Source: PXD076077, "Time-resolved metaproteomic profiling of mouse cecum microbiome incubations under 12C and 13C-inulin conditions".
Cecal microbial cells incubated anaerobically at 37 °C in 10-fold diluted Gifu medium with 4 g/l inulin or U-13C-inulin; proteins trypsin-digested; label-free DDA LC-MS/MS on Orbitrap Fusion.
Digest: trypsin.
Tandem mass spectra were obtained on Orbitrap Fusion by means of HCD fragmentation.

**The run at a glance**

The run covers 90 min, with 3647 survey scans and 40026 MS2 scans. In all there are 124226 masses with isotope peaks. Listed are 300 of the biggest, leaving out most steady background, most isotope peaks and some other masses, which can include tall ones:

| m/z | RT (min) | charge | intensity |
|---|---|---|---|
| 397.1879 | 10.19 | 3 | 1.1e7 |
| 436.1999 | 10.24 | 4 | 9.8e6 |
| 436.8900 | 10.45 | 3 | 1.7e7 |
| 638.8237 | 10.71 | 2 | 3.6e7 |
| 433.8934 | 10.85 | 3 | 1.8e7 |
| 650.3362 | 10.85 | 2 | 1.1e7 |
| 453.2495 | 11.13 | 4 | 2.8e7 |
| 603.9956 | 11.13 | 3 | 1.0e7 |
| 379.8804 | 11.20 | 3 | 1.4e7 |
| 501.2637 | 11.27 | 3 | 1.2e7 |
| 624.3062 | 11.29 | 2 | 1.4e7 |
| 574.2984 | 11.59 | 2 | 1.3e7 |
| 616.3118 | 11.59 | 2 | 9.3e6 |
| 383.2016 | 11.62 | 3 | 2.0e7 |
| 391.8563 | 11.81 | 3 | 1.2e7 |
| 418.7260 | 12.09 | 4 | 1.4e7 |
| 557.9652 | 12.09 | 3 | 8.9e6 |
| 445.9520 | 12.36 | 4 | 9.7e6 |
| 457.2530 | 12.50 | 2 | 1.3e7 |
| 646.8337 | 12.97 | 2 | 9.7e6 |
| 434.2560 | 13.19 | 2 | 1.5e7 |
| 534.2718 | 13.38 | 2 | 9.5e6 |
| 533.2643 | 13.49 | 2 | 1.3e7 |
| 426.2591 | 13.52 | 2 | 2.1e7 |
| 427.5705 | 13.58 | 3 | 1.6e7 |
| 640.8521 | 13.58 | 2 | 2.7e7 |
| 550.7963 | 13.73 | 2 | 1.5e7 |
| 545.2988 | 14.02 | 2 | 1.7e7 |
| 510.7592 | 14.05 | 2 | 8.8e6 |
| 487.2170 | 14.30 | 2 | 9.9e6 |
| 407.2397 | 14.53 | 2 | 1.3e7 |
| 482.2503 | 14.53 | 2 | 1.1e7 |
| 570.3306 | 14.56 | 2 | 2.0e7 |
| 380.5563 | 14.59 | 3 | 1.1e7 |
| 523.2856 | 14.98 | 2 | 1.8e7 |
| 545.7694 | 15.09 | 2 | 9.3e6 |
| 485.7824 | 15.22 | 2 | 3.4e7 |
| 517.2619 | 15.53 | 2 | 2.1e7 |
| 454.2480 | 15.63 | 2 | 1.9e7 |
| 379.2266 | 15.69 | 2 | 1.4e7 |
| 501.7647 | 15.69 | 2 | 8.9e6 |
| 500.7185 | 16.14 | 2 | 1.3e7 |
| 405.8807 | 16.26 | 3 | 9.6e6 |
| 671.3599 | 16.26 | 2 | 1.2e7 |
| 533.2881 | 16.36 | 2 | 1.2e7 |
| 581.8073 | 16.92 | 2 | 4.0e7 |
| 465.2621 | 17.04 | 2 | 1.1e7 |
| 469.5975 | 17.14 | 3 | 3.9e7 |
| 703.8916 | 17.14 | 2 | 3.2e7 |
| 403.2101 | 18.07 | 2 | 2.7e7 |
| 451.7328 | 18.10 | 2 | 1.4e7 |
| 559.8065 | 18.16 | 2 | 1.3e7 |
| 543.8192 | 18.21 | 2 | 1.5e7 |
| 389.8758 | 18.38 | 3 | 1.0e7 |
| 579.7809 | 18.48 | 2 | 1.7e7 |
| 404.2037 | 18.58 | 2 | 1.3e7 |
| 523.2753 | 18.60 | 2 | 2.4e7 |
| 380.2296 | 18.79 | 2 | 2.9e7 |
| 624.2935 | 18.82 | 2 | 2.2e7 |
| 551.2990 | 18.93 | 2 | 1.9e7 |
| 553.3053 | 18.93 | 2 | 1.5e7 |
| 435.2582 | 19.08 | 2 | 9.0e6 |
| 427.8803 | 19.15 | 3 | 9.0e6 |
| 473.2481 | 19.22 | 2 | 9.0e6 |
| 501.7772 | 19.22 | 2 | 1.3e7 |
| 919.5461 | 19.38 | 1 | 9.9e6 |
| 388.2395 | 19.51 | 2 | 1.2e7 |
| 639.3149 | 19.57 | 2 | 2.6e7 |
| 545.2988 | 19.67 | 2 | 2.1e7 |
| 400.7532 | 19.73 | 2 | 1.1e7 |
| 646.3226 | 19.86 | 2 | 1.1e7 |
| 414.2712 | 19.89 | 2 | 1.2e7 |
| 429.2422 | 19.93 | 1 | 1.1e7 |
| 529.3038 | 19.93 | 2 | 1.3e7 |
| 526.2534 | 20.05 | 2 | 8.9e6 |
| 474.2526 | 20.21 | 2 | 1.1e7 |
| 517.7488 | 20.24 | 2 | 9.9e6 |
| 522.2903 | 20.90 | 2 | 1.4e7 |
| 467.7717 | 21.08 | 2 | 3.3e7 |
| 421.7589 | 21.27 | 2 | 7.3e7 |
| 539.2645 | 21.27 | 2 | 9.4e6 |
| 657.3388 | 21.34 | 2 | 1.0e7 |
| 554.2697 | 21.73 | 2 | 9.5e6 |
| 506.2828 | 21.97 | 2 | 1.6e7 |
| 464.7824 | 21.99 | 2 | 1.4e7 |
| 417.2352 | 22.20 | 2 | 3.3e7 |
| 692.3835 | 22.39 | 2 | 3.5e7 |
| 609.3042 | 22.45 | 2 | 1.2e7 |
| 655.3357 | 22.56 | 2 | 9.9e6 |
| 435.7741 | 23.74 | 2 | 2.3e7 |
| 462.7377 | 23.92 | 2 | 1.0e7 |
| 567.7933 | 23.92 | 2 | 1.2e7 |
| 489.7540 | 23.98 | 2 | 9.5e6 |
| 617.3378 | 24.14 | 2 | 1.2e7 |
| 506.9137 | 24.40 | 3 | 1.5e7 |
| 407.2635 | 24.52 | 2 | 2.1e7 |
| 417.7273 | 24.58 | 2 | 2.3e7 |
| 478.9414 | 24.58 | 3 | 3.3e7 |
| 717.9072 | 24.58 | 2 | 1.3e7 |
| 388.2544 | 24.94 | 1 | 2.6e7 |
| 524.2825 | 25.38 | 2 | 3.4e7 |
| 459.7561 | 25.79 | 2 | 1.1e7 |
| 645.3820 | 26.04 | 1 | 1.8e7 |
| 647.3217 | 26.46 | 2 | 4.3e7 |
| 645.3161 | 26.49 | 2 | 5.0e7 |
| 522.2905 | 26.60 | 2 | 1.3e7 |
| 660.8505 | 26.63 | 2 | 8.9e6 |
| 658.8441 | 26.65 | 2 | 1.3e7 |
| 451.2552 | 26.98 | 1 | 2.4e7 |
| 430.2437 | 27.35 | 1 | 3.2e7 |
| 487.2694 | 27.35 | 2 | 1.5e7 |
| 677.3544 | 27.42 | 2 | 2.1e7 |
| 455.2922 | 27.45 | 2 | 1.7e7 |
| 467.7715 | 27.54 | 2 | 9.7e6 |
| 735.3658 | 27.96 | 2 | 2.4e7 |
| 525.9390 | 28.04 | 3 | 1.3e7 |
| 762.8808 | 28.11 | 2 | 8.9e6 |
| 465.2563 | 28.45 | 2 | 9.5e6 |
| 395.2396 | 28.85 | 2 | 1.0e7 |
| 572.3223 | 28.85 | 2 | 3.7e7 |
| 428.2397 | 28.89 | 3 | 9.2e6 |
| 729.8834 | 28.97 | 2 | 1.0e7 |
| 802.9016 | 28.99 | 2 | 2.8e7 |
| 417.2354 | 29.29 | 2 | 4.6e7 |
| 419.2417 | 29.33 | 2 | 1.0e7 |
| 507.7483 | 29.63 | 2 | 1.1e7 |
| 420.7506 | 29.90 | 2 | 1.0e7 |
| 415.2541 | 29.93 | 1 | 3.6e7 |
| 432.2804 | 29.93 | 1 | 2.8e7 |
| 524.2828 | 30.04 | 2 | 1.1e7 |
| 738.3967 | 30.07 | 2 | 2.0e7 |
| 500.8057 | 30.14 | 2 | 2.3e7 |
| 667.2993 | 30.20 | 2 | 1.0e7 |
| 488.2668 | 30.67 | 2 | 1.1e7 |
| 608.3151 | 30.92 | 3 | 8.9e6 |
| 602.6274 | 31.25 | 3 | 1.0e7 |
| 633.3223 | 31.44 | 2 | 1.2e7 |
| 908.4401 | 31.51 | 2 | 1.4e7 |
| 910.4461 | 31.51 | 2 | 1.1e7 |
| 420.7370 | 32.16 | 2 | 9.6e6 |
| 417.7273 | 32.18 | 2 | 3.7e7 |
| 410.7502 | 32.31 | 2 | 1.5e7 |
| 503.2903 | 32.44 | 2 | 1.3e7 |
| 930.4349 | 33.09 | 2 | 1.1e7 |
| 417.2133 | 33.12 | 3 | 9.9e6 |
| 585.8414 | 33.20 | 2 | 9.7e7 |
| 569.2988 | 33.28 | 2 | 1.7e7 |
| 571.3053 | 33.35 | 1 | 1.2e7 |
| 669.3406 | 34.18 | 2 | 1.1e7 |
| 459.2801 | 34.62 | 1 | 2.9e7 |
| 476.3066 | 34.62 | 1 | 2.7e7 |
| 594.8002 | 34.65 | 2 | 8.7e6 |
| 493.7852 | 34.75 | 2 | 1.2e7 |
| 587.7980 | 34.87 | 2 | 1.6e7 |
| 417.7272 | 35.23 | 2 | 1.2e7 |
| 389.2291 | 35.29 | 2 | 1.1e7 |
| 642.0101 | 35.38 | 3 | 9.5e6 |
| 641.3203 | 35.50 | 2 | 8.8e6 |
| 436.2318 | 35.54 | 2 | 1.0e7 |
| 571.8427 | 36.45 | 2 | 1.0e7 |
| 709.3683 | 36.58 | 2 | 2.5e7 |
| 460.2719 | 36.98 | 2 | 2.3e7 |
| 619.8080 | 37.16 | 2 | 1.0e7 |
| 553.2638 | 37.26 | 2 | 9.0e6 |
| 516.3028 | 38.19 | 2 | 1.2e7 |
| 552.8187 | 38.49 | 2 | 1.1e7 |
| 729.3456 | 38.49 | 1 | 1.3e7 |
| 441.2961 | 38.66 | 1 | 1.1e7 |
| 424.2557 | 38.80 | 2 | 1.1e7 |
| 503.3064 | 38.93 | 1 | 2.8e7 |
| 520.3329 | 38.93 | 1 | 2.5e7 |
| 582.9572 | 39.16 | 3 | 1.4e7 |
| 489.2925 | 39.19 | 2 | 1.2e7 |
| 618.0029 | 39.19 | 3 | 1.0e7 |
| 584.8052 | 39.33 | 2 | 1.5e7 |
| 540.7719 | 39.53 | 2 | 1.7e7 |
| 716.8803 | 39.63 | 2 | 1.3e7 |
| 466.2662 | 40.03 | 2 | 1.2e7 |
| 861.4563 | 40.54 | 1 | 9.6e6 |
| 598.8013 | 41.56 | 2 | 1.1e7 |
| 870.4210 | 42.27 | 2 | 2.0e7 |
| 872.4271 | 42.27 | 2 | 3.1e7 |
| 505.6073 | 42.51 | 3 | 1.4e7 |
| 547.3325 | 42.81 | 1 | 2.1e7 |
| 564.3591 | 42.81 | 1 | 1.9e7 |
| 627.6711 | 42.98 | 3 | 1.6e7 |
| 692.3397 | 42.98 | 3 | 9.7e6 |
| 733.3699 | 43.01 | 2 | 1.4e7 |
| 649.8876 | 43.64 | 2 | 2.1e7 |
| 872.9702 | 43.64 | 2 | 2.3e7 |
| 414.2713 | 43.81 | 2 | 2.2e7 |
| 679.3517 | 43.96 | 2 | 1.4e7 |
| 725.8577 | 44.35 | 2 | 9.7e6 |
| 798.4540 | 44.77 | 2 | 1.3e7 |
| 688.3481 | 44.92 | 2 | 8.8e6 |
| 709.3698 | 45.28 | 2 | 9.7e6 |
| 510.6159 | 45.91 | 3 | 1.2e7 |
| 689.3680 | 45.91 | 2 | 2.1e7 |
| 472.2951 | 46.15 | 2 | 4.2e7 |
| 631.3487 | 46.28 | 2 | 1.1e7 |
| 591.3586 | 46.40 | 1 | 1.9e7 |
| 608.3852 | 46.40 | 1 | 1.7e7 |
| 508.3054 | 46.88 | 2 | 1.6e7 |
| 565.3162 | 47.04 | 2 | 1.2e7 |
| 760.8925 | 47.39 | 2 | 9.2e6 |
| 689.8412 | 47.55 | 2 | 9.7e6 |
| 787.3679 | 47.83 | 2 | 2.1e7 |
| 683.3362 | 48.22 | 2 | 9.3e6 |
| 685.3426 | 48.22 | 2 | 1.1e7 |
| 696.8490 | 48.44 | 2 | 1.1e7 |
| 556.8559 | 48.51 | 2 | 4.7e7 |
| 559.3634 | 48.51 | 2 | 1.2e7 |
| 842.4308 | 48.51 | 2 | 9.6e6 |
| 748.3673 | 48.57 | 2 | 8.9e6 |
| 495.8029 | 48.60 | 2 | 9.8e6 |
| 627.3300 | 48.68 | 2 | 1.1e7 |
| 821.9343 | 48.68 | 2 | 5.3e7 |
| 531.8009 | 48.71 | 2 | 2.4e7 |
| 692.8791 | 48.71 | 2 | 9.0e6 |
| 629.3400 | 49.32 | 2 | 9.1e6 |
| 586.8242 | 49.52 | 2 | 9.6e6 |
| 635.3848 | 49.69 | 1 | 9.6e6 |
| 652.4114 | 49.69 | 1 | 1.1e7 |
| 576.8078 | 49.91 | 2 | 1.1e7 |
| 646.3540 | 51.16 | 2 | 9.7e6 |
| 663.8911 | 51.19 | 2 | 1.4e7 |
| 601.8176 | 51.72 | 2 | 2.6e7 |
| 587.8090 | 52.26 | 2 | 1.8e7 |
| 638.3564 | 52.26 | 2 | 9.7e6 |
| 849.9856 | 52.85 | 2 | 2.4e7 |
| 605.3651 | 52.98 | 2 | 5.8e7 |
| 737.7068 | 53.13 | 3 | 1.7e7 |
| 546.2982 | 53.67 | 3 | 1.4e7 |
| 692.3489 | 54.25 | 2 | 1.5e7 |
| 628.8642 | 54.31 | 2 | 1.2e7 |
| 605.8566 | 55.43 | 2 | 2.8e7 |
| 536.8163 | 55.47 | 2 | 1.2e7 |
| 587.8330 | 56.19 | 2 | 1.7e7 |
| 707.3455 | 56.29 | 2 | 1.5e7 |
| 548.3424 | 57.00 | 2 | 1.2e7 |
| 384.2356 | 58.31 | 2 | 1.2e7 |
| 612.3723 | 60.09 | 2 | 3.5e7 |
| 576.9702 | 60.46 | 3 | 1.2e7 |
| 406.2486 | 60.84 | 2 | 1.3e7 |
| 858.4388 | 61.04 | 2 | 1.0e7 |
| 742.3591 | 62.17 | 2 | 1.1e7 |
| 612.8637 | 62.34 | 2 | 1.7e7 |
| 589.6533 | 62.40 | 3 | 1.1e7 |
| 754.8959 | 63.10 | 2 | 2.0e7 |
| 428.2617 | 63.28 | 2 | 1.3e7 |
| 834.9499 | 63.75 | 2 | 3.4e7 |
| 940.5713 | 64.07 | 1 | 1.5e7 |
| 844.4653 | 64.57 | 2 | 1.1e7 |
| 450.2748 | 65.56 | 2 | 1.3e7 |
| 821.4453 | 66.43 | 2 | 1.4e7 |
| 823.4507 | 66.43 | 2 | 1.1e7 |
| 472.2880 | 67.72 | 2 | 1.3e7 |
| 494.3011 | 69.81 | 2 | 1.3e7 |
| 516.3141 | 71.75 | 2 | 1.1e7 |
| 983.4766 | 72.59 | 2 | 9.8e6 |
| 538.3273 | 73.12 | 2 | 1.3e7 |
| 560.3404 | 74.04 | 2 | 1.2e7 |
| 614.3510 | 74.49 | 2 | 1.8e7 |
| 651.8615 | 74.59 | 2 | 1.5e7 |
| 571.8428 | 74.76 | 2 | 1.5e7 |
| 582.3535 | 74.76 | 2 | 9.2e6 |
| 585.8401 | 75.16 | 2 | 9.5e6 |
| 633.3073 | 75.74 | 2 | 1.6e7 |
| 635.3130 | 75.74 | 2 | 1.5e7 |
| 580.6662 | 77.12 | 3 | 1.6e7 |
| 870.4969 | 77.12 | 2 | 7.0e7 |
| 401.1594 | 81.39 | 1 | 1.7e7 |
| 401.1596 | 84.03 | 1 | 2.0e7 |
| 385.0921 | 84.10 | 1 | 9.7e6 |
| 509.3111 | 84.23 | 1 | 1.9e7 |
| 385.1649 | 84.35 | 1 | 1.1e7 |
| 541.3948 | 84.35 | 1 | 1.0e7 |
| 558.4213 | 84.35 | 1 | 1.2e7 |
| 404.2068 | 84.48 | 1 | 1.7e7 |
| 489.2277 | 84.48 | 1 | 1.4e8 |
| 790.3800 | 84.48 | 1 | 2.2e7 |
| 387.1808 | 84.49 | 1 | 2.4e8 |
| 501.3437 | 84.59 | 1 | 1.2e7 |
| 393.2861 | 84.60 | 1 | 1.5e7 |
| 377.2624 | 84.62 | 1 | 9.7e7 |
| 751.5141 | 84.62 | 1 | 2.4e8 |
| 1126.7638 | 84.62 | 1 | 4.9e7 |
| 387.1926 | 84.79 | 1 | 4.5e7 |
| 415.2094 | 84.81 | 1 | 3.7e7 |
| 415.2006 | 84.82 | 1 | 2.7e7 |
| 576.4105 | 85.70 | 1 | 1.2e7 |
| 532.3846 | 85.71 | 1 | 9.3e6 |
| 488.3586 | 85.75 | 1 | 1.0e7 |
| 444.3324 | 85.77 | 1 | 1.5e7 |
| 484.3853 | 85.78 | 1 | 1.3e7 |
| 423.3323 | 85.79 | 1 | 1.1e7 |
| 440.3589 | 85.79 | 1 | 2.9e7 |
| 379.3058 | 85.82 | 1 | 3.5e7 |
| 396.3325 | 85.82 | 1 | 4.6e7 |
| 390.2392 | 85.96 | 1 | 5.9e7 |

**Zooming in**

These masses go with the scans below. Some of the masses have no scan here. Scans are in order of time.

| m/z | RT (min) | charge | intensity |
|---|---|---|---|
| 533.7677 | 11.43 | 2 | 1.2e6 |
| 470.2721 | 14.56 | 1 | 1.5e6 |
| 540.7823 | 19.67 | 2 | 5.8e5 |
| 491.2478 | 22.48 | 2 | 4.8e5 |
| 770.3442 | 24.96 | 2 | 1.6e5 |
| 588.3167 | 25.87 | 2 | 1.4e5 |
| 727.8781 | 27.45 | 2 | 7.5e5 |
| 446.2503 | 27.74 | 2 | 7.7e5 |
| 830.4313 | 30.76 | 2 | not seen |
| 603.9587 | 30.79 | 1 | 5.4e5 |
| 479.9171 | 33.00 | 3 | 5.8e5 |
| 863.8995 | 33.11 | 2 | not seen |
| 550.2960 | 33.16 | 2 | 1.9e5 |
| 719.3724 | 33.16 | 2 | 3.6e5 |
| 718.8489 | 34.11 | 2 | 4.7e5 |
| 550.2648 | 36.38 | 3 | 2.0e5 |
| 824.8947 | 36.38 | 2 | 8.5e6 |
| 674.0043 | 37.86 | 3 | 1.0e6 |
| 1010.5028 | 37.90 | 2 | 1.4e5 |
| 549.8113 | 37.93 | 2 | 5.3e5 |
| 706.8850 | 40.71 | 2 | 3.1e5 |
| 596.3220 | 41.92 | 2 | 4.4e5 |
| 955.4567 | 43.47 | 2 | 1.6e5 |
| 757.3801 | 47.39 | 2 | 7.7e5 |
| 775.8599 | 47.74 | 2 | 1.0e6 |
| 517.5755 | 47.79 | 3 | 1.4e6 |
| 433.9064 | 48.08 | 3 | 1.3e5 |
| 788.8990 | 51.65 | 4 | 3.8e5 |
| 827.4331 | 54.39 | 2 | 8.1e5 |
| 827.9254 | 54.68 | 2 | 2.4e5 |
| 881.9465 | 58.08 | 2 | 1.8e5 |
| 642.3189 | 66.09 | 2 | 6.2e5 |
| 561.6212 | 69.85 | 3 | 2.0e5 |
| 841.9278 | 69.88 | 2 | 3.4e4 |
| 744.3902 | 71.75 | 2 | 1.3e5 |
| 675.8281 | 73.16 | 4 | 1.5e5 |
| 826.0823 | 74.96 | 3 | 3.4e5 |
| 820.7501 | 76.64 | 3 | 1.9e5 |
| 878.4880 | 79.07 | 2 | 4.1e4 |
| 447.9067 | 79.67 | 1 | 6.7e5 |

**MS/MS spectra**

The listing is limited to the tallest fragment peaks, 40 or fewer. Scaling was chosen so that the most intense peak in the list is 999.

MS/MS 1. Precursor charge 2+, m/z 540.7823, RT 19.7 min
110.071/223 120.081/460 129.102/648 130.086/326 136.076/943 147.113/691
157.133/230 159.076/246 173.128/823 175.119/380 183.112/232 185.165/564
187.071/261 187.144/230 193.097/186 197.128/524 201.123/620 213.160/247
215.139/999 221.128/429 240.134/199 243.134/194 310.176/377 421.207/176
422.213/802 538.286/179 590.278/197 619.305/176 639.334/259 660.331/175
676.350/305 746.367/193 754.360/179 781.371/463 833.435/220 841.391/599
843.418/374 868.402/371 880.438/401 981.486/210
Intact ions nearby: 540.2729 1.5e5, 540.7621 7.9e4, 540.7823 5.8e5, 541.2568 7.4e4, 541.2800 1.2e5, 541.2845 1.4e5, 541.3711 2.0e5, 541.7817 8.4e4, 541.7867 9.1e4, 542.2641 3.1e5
Matches:
* VTVYDEVQK [99%]
Annotation: y1 = 147.113 | y6 = 781.371 | y7 = 880.438 | y8 = 981.486 | b2 = 201.123 | y1-H2O = 129.102 | y1-NH3 = 130.086 | b2-H2O = 183.112 | a2 = 173.128 | Imm-Y = 136.076

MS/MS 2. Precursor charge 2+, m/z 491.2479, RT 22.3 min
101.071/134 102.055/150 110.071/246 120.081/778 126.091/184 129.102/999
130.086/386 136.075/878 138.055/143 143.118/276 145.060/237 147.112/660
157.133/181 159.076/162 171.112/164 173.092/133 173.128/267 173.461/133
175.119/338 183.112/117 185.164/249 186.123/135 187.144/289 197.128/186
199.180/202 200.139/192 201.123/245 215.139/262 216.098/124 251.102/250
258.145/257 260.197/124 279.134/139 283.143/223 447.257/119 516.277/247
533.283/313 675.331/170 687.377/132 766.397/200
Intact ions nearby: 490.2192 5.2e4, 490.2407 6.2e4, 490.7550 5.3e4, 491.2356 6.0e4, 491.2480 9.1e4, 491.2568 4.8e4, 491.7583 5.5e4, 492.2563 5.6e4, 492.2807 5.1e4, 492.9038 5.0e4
Matches:
* SGAEDYIVK [30%]
* none of these [70%]
Annotation: y1 = 147.112 | y6 = 766.397 | b2 = 145.060 | b3 = 216.098 | y1-H2O = 129.102 | y1-NH3 = 130.086 | Imm-E = 102.055 | Imm-Y = 136.075

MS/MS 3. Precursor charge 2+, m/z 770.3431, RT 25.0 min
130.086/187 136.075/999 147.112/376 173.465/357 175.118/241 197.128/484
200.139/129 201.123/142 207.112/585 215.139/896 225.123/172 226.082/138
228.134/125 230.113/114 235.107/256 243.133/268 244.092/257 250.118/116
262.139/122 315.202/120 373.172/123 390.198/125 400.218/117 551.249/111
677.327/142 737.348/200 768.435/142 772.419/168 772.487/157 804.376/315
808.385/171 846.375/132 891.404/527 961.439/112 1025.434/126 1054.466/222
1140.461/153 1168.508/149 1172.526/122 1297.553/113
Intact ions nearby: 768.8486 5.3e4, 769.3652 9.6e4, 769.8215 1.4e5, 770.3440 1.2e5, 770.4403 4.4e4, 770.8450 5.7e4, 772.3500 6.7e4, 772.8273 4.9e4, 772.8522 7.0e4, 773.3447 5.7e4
Matches:
* EIENYSGDELQDK [99%]
Annotation: y1 = 147.112 | y2 = 262.139 | y3 = 390.198 | y7 = 804.376 | y8 = 891.404 | y9 = 1054.466 | y10 = 1168.508 | y11 = 1297.553 | b2 = 243.133 | y1-NH3 = 130.086 | y3-NH3 = 373.172 | b2-H2O = 225.123 | a2 = 215.139 | internal-EN-H2O = 226.082 | internal-EN = 244.092 | Imm-Y = 136.075

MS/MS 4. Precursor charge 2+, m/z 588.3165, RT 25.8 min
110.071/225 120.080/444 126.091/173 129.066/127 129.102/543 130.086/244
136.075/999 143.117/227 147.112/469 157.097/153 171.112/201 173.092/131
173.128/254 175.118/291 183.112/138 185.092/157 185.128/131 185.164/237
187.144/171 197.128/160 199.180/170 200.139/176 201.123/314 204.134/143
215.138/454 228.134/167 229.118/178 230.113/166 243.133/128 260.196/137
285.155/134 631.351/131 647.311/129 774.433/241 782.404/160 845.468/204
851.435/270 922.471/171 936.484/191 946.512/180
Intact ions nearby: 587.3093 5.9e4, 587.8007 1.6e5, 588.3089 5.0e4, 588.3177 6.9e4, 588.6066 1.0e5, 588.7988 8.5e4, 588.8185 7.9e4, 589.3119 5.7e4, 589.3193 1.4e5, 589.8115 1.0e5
Matches:
* AGTTAESLANLK [95%]
Annotation: y1 = 147.112 | y2 = 260.196 | y7 = 774.433 | y8 = 845.468 | y9 = 946.512 | b2 = 129.066 | b3 = 230.113 | y1-H2O = 129.102 | y1-NH3 = 130.086

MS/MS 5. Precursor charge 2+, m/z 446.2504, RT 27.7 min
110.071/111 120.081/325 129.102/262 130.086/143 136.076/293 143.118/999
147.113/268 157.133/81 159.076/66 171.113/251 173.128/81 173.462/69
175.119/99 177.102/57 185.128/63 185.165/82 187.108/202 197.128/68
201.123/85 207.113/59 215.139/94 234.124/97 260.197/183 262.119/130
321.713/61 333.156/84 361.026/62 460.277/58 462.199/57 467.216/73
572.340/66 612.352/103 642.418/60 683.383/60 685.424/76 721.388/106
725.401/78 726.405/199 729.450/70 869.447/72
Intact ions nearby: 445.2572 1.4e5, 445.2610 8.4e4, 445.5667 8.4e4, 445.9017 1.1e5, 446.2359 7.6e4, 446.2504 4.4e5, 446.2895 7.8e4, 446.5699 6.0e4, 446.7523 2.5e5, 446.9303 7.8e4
Matches:
* AVNFAEIK [65%]
* none of these [35%]
Annotation: y1 = 147.113 | y2 = 260.197 | y4 = 460.277 | y6 = 721.388 | b2 = 171.113 | y1-H2O = 129.102 | y1-NH3 = 130.086 | a2 = 143.118 | internal-NF-CO = 234.124 | internal-NF = 262.119 | internal-NFA = 333.156 | internal-NFAE = 462.199 | Imm-F = 120.081

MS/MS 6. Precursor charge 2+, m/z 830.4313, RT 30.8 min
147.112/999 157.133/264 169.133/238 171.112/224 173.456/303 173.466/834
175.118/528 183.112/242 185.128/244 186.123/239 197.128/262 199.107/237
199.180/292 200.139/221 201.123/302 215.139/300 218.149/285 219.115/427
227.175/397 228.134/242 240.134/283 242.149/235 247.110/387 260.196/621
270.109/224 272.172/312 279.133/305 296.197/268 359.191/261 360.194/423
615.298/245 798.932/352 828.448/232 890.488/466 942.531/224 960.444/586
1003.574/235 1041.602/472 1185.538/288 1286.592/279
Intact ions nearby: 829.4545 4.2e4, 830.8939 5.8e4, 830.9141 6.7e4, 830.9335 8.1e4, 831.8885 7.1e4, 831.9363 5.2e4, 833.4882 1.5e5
Matches:
* M(ox)VLC(cam)HLGSGASVTAIK [60%]
* M(ox)VIC(cam)HLGSGASVTAIK [30%]
The sequence fits with Ile and with Leu.
Annotation, assuming the first: y1 = 147.112 | y2 = 260.196 | y10 = 890.488 | y11 = 1003.574 | b2 = 247.110 | b3 = 360.194 | b2-CH4SO = 183.112 | b3-CH4SO = 296.197 | a2 = 219.115 | internal-ASVT = 359.191

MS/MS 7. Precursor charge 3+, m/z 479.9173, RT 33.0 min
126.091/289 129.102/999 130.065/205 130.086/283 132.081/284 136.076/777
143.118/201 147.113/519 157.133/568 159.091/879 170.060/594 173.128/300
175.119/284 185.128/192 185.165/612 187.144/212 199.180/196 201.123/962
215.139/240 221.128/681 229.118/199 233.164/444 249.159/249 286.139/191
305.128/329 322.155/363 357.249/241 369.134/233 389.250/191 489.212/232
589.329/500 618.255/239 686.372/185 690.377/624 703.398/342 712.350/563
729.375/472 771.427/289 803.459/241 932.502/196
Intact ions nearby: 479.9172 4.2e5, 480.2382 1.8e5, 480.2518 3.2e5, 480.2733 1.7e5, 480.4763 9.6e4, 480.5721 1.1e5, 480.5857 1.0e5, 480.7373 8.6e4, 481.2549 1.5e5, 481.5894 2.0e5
Matches:
* WYGVELTAENKK [99%]
Annotation: y1 = 147.113 | y3 = 389.250 | y5 = 589.329 | y6 = 690.377 | y7 = 803.459 | y8 = 932.502 | y1-H2O = 129.102 | y1-NH3 = 130.086 | a2 = 322.155 | internal-GVE = 286.139 | Imm-Y = 136.076 | Imm-W = 159.091

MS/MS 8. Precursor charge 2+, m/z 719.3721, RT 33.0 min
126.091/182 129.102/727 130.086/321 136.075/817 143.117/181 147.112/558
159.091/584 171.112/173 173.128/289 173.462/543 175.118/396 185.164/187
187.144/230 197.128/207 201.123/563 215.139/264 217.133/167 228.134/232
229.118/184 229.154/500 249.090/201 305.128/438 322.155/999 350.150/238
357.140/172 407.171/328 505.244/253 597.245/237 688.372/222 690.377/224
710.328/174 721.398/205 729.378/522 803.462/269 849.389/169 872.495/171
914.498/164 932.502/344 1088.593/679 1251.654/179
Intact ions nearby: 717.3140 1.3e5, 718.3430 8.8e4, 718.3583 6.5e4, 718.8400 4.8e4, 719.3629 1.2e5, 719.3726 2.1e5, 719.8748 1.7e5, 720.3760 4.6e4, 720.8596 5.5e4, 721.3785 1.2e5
The same neutral mass as scan 7, at another charge and at about the same time. Shared peaks include that scan's y1, y6, y7 and y8.
Matches:
* WYGVELTAENKK [99%]
Annotation: y1 = 147.112 | y6 = 690.377 | y7 = 803.462 | y8 = 932.502 | y10 = 1088.593 | y11 = 1251.654 | b2 = 350.150 | b3 = 407.171 | y1-H2O = 129.102 | y1-NH3 = 130.086 | y8-H2O = 914.498 | a2 = 322.155 | internal-LT-CO = 187.144 | internal-LT-H2O = 197.128 | internal-VE-CO = 201.123 | internal-LT = 215.139 | internal-VE = 229.118 | Imm-Y = 136.075 | Imm-W = 159.091

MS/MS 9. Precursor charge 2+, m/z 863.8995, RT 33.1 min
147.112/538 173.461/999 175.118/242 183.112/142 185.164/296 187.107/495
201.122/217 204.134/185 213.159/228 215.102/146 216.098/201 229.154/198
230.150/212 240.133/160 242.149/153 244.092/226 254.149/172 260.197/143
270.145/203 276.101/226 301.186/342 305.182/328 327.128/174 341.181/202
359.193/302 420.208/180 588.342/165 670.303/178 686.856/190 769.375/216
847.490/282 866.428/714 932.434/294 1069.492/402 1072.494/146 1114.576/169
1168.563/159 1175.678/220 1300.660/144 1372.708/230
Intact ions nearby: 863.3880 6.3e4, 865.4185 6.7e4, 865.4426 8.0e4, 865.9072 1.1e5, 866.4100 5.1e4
Matches:
* DVNETVHYVYSDGTK [99%]
Annotation: y1 = 147.112 | y3 = 305.182 | y4 = 420.208 | y6 = 670.303 | y7 = 769.375 | y8 = 932.434 | y9 = 1069.492 | y10 = 1168.563 | b2 = 215.102 | y2-H2O = 230.150 | a2 = 187.107

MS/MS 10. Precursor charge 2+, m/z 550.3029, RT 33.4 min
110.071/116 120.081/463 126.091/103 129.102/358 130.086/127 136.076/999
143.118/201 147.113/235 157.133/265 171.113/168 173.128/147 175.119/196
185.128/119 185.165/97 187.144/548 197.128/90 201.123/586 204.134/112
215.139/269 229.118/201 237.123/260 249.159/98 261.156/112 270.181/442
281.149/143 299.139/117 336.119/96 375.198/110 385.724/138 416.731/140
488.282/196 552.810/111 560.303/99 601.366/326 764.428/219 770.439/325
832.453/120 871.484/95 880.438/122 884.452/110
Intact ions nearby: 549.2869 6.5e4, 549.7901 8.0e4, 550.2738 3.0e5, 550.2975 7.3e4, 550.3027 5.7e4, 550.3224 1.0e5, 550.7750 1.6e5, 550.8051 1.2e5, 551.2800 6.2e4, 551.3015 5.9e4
Matches:
* DITPILQDGK [99%]
Annotation: y1 = 147.113 | y2 = 204.134 | y5 = 560.303 | y7 = 770.439 | y7++ = 385.724 | y8 = 871.484 | b2 = 229.118 | y1-H2O = 129.102 | y1-NH3 = 130.086 | a2 = 201.123
Looks chimeric with: GDYYLLNGGK, 2+, precursor 550.27. Ions: y3 = 261.156 | b3 = 336.119 | y4 = 375.198 | y5 = 488.282 | y6 = 601.366 | y7 = 764.428

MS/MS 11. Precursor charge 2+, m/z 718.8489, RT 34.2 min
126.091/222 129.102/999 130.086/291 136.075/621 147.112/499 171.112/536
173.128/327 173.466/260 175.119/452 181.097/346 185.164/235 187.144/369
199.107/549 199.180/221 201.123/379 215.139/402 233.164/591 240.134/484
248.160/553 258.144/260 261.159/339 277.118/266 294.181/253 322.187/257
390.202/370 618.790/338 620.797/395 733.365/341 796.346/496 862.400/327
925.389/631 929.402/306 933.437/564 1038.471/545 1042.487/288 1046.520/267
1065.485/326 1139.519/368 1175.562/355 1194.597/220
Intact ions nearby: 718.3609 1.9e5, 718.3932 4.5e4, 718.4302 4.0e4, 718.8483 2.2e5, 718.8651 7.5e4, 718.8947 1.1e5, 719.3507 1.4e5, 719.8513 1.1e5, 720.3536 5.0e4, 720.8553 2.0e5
Matches:
* LSPTIEGNDFDTK [99%]
Annotation: y1 = 147.112 | y2 = 248.160 | y7 = 796.346 | y8 = 925.389 | y9 = 1038.471 | y10 = 1139.519 | y11++ = 618.790 | b2 = 201.123 | y1-H2O = 129.102 | y1-NH3 = 130.086 | a2 = 173.128

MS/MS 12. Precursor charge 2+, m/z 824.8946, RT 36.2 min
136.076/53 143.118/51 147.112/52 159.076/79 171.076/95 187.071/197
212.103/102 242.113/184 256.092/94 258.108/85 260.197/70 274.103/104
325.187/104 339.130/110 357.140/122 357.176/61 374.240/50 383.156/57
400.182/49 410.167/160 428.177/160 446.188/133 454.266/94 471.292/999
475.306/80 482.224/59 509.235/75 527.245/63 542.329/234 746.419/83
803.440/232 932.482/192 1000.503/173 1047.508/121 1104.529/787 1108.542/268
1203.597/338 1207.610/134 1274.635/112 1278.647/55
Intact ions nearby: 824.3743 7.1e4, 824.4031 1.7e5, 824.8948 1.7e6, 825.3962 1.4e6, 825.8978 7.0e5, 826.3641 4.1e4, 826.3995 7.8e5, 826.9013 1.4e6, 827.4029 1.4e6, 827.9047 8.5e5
Matches:
* GESTAVGDEGGFAPNLK [99%]
Annotation: y1 = 147.112 | y2 = 260.197 | y3 = 374.240 | y4 = 471.292 | y5 = 542.329 | y7 = 746.419 | y8 = 803.440 | y9 = 932.482 | y10 = 1047.508 | y11 = 1104.529 | y12 = 1203.597 | y13 = 1274.635 | b2 = 187.071 | b3 = 274.103 | b5 = 446.188 | y4-NH3 = 454.266 | b3-H2O = 256.092 | b4-H2O = 357.140 | b5-H2O = 428.177 | b6-H2O = 527.245 | a2 = 159.076 | internal-PN = 212.103 | internal-PNL = 325.187

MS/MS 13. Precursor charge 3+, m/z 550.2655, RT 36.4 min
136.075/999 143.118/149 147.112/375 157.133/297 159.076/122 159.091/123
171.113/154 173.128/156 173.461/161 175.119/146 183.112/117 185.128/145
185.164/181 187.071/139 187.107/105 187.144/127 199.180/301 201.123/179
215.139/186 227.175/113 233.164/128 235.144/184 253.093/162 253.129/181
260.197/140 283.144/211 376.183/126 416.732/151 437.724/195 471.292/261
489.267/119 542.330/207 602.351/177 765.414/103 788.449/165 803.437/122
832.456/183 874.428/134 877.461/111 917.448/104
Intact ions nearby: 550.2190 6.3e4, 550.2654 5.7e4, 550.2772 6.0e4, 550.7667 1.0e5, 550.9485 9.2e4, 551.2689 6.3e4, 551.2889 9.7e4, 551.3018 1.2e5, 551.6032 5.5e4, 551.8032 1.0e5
The same neutral mass as scan 12, in a different charge state and at about the same time. Shared peaks include scan 12's b2, y1, y2, y4, y5 and y8.
Matches:
* GESTAVGDEGGFAPNLK [90%]
Annotation: y1 = 147.112 | y2 = 260.197 | y4 = 471.292 | y5 = 542.330 | y8 = 803.437 | b2 = 187.071 | a2 = 159.076

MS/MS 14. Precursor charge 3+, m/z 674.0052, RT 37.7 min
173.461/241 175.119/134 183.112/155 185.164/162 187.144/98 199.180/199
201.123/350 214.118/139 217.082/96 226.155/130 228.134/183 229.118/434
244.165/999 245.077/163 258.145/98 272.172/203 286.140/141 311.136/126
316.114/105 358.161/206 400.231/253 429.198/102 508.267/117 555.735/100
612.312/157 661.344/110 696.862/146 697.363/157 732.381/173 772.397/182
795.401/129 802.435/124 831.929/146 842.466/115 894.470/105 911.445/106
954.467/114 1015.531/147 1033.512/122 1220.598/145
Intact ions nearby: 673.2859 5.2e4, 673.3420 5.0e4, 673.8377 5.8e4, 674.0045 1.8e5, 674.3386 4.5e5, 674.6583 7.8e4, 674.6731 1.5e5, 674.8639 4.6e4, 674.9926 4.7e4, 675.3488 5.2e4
Matches:
* LDEAQAAGADHVGGEELIPK [90%]
Annotation: y2 = 244.165 | y8 = 842.466 | y13++ = 661.344 | y14++ = 696.862 | y15++ = 732.381 | y17++ = 831.929 | b2 = 229.118 | b3 = 358.161 | b4 = 429.198 | y2-H2O = 226.155 | a2 = 201.123 | internal-VGG = 214.118 | internal-DEA = 316.114 | y14++ iso1 = 697.363

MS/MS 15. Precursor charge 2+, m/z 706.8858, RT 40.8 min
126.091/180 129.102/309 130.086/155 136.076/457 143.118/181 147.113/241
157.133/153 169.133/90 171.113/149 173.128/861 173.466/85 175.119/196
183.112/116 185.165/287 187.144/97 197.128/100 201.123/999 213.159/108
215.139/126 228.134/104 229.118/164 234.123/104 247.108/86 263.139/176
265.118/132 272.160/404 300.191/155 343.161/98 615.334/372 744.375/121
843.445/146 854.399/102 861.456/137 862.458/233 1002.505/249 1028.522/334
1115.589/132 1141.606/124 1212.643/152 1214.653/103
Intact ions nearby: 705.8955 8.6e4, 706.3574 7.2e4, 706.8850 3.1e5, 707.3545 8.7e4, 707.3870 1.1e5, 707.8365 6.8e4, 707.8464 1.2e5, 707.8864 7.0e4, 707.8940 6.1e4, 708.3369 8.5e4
Matches:
* TVALGQVEPELEK [99%]
Annotation: y1 = 147.113 | y5 = 615.334 | y6 = 744.375 | y7 = 843.445 | y9 = 1028.522 | y10 = 1141.606 | y11 = 1212.643 | b2 = 201.123 | b3 = 272.160 | y1-H2O = 129.102 | y1-NH3 = 130.086 | b2-H2O = 183.112 | a2 = 173.128 | internal-VA-CO = 143.118 | internal-VA = 171.113 | internal-QV = 228.134 | internal-VE = 229.118

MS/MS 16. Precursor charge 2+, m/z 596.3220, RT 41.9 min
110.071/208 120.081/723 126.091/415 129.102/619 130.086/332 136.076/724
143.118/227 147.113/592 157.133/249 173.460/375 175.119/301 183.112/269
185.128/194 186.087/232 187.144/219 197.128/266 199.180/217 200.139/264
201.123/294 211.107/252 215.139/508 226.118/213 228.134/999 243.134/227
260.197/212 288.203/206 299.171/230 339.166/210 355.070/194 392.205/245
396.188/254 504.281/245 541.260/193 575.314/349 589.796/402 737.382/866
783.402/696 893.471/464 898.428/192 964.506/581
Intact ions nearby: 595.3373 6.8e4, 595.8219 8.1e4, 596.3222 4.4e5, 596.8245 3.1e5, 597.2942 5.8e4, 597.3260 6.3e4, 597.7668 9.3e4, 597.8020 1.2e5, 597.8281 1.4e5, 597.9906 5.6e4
Matches:
* LNAGVSGADFLK [90%]
Annotation: y1 = 147.113 | y2 = 260.197 | y7 = 737.382 | y9 = 893.471 | y10 = 964.506 | b2 = 228.134 | b3 = 299.171 | y1-H2O = 129.102 | y1-NH3 = 130.086 | y4-H2O = 504.281 | y5-H2O = 575.314 | b2-NH3 = 211.107 | b4-NH3 = 339.166 | a2 = 200.139 | internal-NA = 186.087 | Imm-F = 120.081

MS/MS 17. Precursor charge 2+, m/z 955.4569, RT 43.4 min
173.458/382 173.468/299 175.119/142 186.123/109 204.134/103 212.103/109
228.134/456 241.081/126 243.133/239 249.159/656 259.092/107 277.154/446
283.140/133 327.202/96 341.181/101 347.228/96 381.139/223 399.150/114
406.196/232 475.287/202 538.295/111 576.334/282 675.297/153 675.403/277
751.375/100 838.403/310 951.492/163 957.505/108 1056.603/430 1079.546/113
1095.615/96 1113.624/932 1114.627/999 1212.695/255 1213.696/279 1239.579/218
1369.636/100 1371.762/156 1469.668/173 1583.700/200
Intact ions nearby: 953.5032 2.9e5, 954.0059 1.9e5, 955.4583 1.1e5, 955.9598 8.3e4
Matches:
* INVNTEC(cam)QLSFQEATR [99%]
Annotation: y1 = 175.119 | y6 = 751.375 | y7 = 838.403 | y8 = 951.492 | y9 = 1079.546 | y10 = 1239.579 | y12 = 1469.668 | y13 = 1583.700 | b2 = 228.134 | b3 = 327.202

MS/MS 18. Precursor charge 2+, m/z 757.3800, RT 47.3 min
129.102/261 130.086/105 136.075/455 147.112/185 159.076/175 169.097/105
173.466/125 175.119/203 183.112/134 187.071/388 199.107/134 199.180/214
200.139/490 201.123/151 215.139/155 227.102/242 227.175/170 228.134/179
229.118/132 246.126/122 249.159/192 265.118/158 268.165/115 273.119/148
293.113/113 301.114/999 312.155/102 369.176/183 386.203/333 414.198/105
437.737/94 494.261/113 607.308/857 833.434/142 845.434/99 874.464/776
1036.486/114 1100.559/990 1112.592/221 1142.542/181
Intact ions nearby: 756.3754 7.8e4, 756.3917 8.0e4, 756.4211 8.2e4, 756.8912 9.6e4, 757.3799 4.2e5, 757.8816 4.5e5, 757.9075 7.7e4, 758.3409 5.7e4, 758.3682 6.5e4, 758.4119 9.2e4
Matches:
* GENIPEPGIPESFK [90%]
Annotation: y1 = 147.112 | y5 = 607.308 | y8 = 874.464 | y8++ = 437.737 | y10 = 1100.559 | b2 = 187.071 | b3 = 301.114 | b4 = 414.198 | y1-H2O = 129.102 | y1-NH3 = 130.086 | a2 = 159.076 | a3 = 273.119 | a4 = 386.203 | internal-PE-CO = 199.107 | internal-NI-CO = 200.139 | internal-PE = 227.102 | internal-NI = 228.134 | internal-PGI = 268.165 | internal-PEPGI = 494.261

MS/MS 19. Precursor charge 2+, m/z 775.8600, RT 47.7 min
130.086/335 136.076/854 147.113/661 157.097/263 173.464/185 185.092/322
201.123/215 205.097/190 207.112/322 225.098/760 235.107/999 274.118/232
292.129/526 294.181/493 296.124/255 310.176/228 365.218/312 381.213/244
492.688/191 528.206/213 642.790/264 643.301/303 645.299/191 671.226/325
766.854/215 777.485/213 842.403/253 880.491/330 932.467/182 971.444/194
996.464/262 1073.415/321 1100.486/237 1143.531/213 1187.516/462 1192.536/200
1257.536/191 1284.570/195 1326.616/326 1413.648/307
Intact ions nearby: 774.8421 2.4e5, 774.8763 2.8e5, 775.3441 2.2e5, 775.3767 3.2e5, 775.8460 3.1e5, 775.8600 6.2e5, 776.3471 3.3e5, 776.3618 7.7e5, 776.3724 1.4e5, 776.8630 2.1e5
Matches:
* HSSDDEPFSALAFK [99%]
Annotation: y1 = 147.113 | y2 = 294.181 | y3 = 365.218 | y8 = 880.491 | y12 = 1326.616 | y13 = 1413.648 | b2 = 225.098 | b6 = 671.226 | b10 = 1073.415 | b12 = 1257.536 | y1-NH3 = 130.086 | b9-H2O++ = 492.688 | b10-H2O++ = 528.206 | prec-H2O++ = 766.854

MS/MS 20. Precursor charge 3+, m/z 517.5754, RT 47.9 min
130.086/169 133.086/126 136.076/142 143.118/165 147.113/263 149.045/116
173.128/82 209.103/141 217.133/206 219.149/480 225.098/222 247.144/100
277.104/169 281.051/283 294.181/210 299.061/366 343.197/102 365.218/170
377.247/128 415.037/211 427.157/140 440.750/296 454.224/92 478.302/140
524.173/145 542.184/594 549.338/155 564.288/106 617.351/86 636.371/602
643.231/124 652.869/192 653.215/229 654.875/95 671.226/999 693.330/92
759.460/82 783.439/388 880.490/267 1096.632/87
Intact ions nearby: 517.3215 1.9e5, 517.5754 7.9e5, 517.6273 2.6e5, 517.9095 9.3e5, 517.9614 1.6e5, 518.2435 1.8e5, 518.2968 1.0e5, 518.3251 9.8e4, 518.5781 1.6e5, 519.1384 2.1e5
Same neutral mass as scan 19, in a different charge state and at about the same time. Shared peaks include that scan's b2, b6, y1, y2, y3 and y8.
Matches:
* HSSDDEPFSALAFK [99%]
Annotation: y1 = 147.113 | y2 = 294.181 | y3 = 365.218 | y4 = 478.302 | y5 = 549.338 | y6 = 636.371 | y7 = 783.439 | y8 = 880.490 | y8++ = 440.750 | b2 = 225.098 | b4 = 427.157 | b5 = 542.184 | b6 = 671.226 | y1-NH3 = 130.086 | b5-H2O = 524.173 | b6-H2O = 653.215 | a6 = 643.231 | internal-SALA = 343.197

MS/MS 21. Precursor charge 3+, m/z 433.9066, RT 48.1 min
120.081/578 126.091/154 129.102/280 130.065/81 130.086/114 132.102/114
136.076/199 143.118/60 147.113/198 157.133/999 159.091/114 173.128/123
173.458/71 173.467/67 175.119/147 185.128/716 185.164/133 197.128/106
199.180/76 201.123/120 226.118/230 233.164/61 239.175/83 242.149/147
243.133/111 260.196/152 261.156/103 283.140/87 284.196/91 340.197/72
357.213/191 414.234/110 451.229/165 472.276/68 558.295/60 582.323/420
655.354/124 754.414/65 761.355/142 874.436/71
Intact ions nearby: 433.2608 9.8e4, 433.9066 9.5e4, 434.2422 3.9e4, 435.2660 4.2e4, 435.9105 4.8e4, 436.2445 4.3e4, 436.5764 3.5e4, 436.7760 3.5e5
Matches:
* ALGALLAHYENK [99%]
Annotation: y1 = 147.113 | y2 = 261.156 | y6 = 761.355 | y7 = 874.436 | y10++ = 558.295 | b2 = 185.128 | b3 = 242.149 | y1-H2O = 129.102 | y1-NH3 = 130.086 | a2 = 157.133 | Imm-Y = 136.076

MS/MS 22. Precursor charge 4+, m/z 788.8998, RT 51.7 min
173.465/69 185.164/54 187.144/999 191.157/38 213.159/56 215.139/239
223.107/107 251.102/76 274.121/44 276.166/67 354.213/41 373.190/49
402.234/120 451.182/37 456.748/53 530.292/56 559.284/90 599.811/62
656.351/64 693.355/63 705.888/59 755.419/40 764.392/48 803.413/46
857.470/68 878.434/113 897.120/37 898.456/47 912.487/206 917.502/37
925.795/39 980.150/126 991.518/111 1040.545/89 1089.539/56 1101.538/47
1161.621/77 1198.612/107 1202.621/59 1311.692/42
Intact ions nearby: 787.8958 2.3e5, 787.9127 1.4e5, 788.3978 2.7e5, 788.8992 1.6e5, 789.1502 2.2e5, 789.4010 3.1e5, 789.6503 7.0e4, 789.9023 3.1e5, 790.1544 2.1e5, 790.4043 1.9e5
Matches:
* TIYSAEYSDAKDADLVVISAGAPQKPGETR [90%]
Annotation: y2 = 276.166 | y5 = 559.284 | y8 = 912.487 | y8++ = 456.748 | y10 = 1040.545 | y12 = 1198.612 | y12++ = 599.811 | y13 = 1311.692 | y13++ = 656.351 | y14++ = 705.888 | y15++ = 755.419 | y27+++ = 925.795 | y28+++ = 980.150 | b2 = 215.139 | y4-NH3++ = 223.107 | a2 = 187.144 | internal-LV-CO = 185.164 | internal-LV = 213.159 | internal-YS = 251.102 | internal-PQK = 354.213 | internal-YSAE = 451.182

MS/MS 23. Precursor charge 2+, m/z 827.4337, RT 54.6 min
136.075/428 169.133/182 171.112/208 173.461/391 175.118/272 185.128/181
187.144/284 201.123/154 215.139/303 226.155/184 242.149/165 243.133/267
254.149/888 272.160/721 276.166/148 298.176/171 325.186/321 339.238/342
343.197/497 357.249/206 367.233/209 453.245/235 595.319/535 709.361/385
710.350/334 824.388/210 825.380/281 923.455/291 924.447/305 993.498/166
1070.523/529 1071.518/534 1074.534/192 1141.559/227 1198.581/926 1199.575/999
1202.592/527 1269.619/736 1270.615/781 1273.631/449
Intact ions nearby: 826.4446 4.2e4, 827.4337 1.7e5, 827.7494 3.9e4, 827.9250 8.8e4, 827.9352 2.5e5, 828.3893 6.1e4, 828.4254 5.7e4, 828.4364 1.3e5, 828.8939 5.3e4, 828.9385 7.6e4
Matches:
* IGTIAGAFVDNGYVTR [99%]
Annotation: y1 = 175.118 | y2 = 276.166 | y5 = 595.319 | y6 = 709.361 | y7 = 824.388 | y8 = 923.455 | y9 = 1070.523 | y10 = 1141.559 | y11 = 1198.581 | y12 = 1269.619 | b2 = 171.112 | b3 = 272.160 | b3-H2O = 254.149 | b4-H2O = 367.233 | internal-IA = 185.128 | internal-TI-CO = 187.144 | internal-VT = 201.123 | internal-TI = 215.139 | internal-IAG = 242.149 | internal-GTIA = 343.197 | Imm-Y = 136.075 | y9 iso1 = 1071.518 | y11 iso1 = 1199.575 | y12 iso1 = 1270.615

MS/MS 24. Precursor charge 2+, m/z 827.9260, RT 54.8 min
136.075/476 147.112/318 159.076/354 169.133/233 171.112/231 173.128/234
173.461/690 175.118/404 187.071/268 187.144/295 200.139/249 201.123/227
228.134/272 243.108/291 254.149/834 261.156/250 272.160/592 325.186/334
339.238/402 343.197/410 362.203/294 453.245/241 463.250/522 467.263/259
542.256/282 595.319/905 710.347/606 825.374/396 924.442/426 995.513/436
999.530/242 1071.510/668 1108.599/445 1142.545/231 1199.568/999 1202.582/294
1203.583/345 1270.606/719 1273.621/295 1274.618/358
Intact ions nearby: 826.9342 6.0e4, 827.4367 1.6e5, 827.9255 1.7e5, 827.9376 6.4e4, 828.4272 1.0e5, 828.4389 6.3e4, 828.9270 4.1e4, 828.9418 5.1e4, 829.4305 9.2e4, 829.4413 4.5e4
Compared with scan 23, the neutral mass is about 0.98 Da heavier. Shared peaks include that scan's b2, b3, y1 and y5. Shifted by that mass: scan 23's y6 to 710.347, y7 to 825.374, y8 to 924.442, y9 to 1071.510, y10 to 1142.545.
Matches:
* IGTIAGAFVDN(deam)GYVTR [99%]
Annotation: y1 = 175.118 | y5 = 595.319 | y6 = 710.347 | y7 = 825.374 | y8 = 924.442 | y9 = 1071.510 | y10 = 1142.545 | y11 = 1199.568 | y12 = 1270.606 | b2 = 171.112 | b3 = 272.160 | b3-H2O = 254.149 | internal-GT = 159.076 | internal-VT-CO = 173.128 | internal-VT = 201.123 | internal-GTIA = 343.197 | Imm-Y = 136.075

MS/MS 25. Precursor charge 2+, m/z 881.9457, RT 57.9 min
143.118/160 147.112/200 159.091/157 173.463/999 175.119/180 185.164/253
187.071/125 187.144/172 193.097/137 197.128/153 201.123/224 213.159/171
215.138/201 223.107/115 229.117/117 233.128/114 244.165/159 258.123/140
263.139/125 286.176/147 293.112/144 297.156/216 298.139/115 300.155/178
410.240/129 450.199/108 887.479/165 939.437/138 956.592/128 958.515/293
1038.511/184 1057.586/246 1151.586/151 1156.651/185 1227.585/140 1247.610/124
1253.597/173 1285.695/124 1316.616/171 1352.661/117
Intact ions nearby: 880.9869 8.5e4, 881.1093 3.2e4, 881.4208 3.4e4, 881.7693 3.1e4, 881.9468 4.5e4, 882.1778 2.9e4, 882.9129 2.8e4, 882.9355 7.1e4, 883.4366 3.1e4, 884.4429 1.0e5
Matches:
* GAEGYEVVAINDLTSPK [90%]
Annotation: y1 = 147.112 | y2 = 244.165 | y8 = 887.479 | y9 = 958.515 | y10 = 1057.586 | y11 = 1156.651 | y12 = 1285.695

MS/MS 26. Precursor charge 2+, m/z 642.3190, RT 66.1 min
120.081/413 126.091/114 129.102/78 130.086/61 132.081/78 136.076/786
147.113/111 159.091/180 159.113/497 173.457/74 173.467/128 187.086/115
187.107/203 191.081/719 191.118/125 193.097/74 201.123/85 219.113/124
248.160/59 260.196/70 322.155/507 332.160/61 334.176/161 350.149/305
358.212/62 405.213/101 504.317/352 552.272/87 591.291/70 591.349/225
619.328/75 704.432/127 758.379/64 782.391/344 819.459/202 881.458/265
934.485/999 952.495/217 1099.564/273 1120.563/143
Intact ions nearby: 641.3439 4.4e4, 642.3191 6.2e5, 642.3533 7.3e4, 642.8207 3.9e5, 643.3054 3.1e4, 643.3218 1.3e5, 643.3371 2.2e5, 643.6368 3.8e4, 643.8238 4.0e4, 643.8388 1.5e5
Matches:
* YWDDISPFIK [99%]
Annotation: y1 = 147.113 | y2 = 260.196 | y4 = 504.317 | y5 = 591.349 | y6 = 704.432 | y7 = 819.459 | y8 = 934.485 | y9 = 1120.563 | b2 = 350.149 | y1-H2O = 129.102 | y1-NH3 = 130.086 | y9-NH3++ = 552.272 | a2 = 322.155 | internal-IS = 201.123 | internal-SPF = 332.160 | internal-PFI = 358.212 | Imm-F = 120.081 | Imm-Y = 136.076 | Imm-W = 159.091

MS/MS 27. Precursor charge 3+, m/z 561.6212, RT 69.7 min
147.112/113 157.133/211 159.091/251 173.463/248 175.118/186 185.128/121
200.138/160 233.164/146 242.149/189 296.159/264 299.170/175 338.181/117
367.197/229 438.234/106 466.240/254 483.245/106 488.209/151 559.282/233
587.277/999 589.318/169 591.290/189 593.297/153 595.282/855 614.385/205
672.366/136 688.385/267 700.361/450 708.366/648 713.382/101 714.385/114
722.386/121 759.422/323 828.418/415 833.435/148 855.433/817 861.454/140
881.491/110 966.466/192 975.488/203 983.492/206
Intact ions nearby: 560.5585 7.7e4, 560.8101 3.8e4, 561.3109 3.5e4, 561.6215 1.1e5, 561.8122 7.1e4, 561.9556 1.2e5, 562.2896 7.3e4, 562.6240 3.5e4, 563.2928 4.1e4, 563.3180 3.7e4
Matches:
* RDESVLQFIEQYR [99%]
Annotation: y1 = 175.118 | y2 = 338.181 | y3 = 466.240 | y4 = 595.282 | y5 = 708.366 | y6 = 855.433 | y7 = 983.492 | b4 = 488.209 | b5 = 587.277 | b6 = 700.361 | b7 = 828.418 | b8 = 975.488 | y7-NH3 = 966.466 | y7-H2O++ = 483.245 | y9-H2O++ = 589.318 | a5 = 559.282 | a6 = 672.366 | internal-LQ = 242.149

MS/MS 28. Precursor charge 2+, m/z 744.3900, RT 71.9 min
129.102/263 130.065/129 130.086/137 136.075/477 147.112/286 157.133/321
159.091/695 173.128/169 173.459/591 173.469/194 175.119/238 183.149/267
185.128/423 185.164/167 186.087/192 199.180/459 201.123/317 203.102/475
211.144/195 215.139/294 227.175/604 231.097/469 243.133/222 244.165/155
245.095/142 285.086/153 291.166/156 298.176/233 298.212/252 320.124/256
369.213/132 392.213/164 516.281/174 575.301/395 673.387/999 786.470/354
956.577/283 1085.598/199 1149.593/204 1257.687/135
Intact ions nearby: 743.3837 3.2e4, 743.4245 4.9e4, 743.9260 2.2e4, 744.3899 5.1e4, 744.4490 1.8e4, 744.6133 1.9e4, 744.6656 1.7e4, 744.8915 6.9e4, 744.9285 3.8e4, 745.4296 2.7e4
Matches:
* TEWDGLLPALTSGK [99%]
Annotation: y1 = 147.112 | y3 = 291.166 | y4 = 392.213 | y7 = 673.387 | y8 = 786.470 | y10 = 956.577 | y12 = 1257.687 | b2 = 231.097 | y1-H2O = 129.102 | y1-NH3 = 130.086 | a2 = 203.102 | Imm-W = 159.091

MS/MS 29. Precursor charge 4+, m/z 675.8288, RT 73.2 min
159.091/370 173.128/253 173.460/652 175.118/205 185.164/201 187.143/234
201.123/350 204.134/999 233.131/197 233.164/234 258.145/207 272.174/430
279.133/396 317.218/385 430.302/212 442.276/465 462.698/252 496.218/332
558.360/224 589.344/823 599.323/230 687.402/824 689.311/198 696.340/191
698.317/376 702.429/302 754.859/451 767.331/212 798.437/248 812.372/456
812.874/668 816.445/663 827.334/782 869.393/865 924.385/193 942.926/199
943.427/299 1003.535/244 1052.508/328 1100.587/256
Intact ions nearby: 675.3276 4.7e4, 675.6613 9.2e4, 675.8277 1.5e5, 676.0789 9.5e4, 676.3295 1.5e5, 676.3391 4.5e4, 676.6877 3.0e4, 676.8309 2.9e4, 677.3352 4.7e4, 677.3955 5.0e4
Matches:
* GENHSLEIGSHSFIDNFEEQLIGK [90%]
Annotation: y2 = 204.134 | y3 = 317.218 | y4 = 430.302 | y5 = 558.360 | y6 = 687.402 | y7 = 816.445 | b7 = 767.331 | b13++ = 698.317 | b14++ = 754.859 | b15++ = 812.372 | b16++ = 869.393 | b17++ = 942.926 | y7-H2O = 798.437 | b13-H2O++ = 689.311 | internal-SL-CO = 173.128 | internal-SL = 201.123 | internal-IGS = 258.145 | b15++ iso1 = 812.874 | b17++ iso1 = 943.427

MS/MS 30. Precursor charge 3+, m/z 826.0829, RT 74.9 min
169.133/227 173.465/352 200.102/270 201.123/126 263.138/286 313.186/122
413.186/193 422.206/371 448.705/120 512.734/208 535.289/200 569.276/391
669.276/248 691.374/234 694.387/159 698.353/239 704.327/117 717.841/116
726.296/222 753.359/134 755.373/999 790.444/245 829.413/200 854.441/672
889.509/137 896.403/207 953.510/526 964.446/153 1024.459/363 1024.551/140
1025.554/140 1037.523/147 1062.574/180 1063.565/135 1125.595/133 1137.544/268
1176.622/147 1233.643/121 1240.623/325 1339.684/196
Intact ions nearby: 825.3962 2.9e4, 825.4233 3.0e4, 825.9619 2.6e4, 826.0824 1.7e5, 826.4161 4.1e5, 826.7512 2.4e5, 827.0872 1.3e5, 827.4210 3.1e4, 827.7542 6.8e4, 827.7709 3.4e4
Matches:
* AHC(cam)SNVGVAQLVDTAVVGYLM(ox)QK [99%]
Annotation: y3 = 422.206 | y4 = 535.289 | y5 = 698.353 | y6 = 755.373 | y7 = 854.441 | y8 = 953.510 | y9 = 1024.551 | y10 = 1125.595 | y11 = 1240.623 | y12 = 1339.684 | b6 = 669.276 | b7 = 726.296 | b8++ = 413.186 | b9 = 896.403 | b9++ = 448.705 | b10 = 1024.459 | b10++ = 512.734 | b11 = 1137.544 | b11++ = 569.276 | y6-CH4SO = 691.374 | y7-CH4SO = 790.444 | y8-CH4SO = 889.509 | y11-CH4SO = 1176.622 | b14-H2O++ = 717.841 | b15-H2O++ = 753.359 | internal-AQ = 200.102 | internal-AQL = 313.186 | y9 iso1 = 1025.554

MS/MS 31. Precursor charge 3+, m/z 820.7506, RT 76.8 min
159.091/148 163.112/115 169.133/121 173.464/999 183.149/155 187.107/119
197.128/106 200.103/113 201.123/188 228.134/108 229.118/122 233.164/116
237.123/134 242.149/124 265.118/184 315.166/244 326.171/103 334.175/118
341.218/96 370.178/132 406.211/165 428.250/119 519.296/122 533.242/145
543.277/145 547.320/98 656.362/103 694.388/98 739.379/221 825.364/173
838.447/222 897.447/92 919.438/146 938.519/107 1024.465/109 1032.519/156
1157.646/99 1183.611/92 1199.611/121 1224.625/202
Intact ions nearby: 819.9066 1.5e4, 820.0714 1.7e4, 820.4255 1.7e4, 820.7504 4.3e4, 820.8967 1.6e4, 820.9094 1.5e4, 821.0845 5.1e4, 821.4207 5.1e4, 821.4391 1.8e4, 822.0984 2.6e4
Compared with scan 30, the neutral mass is about 16.00 Da lighter. Shared peaks include scan 30's b10. Moved by the same mass: scan 30's y3 to 406.211, y4 to 519.296, y6 to 739.379, y7 to 838.447, y11 to 1224.625.
Matches:
* AHC(cam)SNVGVAQLVDTAVVGYLMQK [90%]
Annotation: y3 = 406.211 | y4 = 519.296 | y6 = 739.379 | y7 = 838.447 | y11 = 1224.625 | b8 = 825.364 | b10 = 1024.465

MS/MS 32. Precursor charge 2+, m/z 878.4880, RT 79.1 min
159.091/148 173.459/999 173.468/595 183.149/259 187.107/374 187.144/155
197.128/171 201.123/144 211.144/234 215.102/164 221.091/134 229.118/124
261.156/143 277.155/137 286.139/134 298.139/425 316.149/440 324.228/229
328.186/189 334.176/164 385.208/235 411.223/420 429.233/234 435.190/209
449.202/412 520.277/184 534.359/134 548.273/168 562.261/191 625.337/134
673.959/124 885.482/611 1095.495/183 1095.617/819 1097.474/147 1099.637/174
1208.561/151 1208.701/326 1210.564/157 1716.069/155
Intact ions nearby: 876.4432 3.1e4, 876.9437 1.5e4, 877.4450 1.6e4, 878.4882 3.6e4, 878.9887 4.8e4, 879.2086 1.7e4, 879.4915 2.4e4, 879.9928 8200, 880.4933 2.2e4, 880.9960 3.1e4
Matches:
* YGIDVLPIPIIWDNK [99%]
Annotation: y2 = 261.156 | y4 = 562.261 | y7 = 885.482 | y9 = 1095.617 | y10 = 1208.701 | b2 = 221.091 | b3 = 334.176 | b4 = 449.202 | b5 = 548.273 | a5 = 520.277 | internal-GID = 286.139 | internal-LPI = 324.228 | internal-IDV = 328.186 | internal-GIDV = 385.208 | internal-PIIWD = 625.337 | Imm-W = 159.091

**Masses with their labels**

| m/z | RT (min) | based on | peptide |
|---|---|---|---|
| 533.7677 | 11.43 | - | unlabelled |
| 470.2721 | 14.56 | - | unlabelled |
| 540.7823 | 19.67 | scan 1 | VTVYDEVQK |
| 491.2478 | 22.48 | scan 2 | SGAEDYIVK (only a guess) |
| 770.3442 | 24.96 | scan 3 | EIENYSGDELQDK |
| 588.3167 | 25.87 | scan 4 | AGTTAESLANLK |
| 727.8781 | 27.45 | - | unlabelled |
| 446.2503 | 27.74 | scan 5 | AVNFAEIK (uncertain) |
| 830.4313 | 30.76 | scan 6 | M(ox)VLC(cam)HLGSGASVTAIK (I or L uncertain) |
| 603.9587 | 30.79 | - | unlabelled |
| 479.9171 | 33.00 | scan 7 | WYGVELTAENKK |
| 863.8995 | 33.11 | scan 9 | DVNETVHYVYSDGTK |
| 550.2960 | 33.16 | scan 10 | DITPILQDGK |
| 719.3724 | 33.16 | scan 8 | WYGVELTAENKK |
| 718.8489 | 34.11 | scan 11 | LSPTIEGNDFDTK |
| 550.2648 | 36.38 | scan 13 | GESTAVGDEGGFAPNLK |
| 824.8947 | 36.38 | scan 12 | GESTAVGDEGGFAPNLK |
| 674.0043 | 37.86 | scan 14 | LDEAQAAGADHVGGEELIPK |
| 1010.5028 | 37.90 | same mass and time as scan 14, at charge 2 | LDEAQAAGADHVGGEELIPK |
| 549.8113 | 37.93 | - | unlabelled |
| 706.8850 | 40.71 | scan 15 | TVALGQVEPELEK |
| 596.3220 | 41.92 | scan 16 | LNAGVSGADFLK |
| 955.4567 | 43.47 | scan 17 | INVNTEC(cam)QLSFQEATR |
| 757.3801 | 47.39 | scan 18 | GENIPEPGIPESFK |
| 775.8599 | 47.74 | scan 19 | HSSDDEPFSALAFK |
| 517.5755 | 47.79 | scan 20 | HSSDDEPFSALAFK |
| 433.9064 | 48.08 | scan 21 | ALGALLAHYENK |
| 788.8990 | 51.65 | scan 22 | TIYSAEYSDAKDADLVVISAGAPQKPGETR |
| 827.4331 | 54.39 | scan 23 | IGTIAGAFVDNGYVTR |
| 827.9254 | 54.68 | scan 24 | IGTIAGAFVDN(deam)GYVTR |
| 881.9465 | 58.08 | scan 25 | GAEGYEVVAINDLTSPK |
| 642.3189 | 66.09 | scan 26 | YWDDISPFIK |
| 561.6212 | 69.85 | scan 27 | RDESVLQFIEQYR |
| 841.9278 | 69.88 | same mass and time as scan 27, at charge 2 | RDESVLQFIEQYR |
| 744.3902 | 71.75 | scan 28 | TEWDGLLPALTSGK |
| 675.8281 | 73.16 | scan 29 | GENHSLEIGSHSFIDNFEEQLIGK |
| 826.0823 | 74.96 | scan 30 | AHC(cam)SNVGVAQLVDTAVVGYLM(ox)QK |
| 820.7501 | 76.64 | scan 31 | AHC(cam)SNVGVAQLVDTAVVGYLMQK |
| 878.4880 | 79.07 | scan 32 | YGIDVLPIPIIWDNK |
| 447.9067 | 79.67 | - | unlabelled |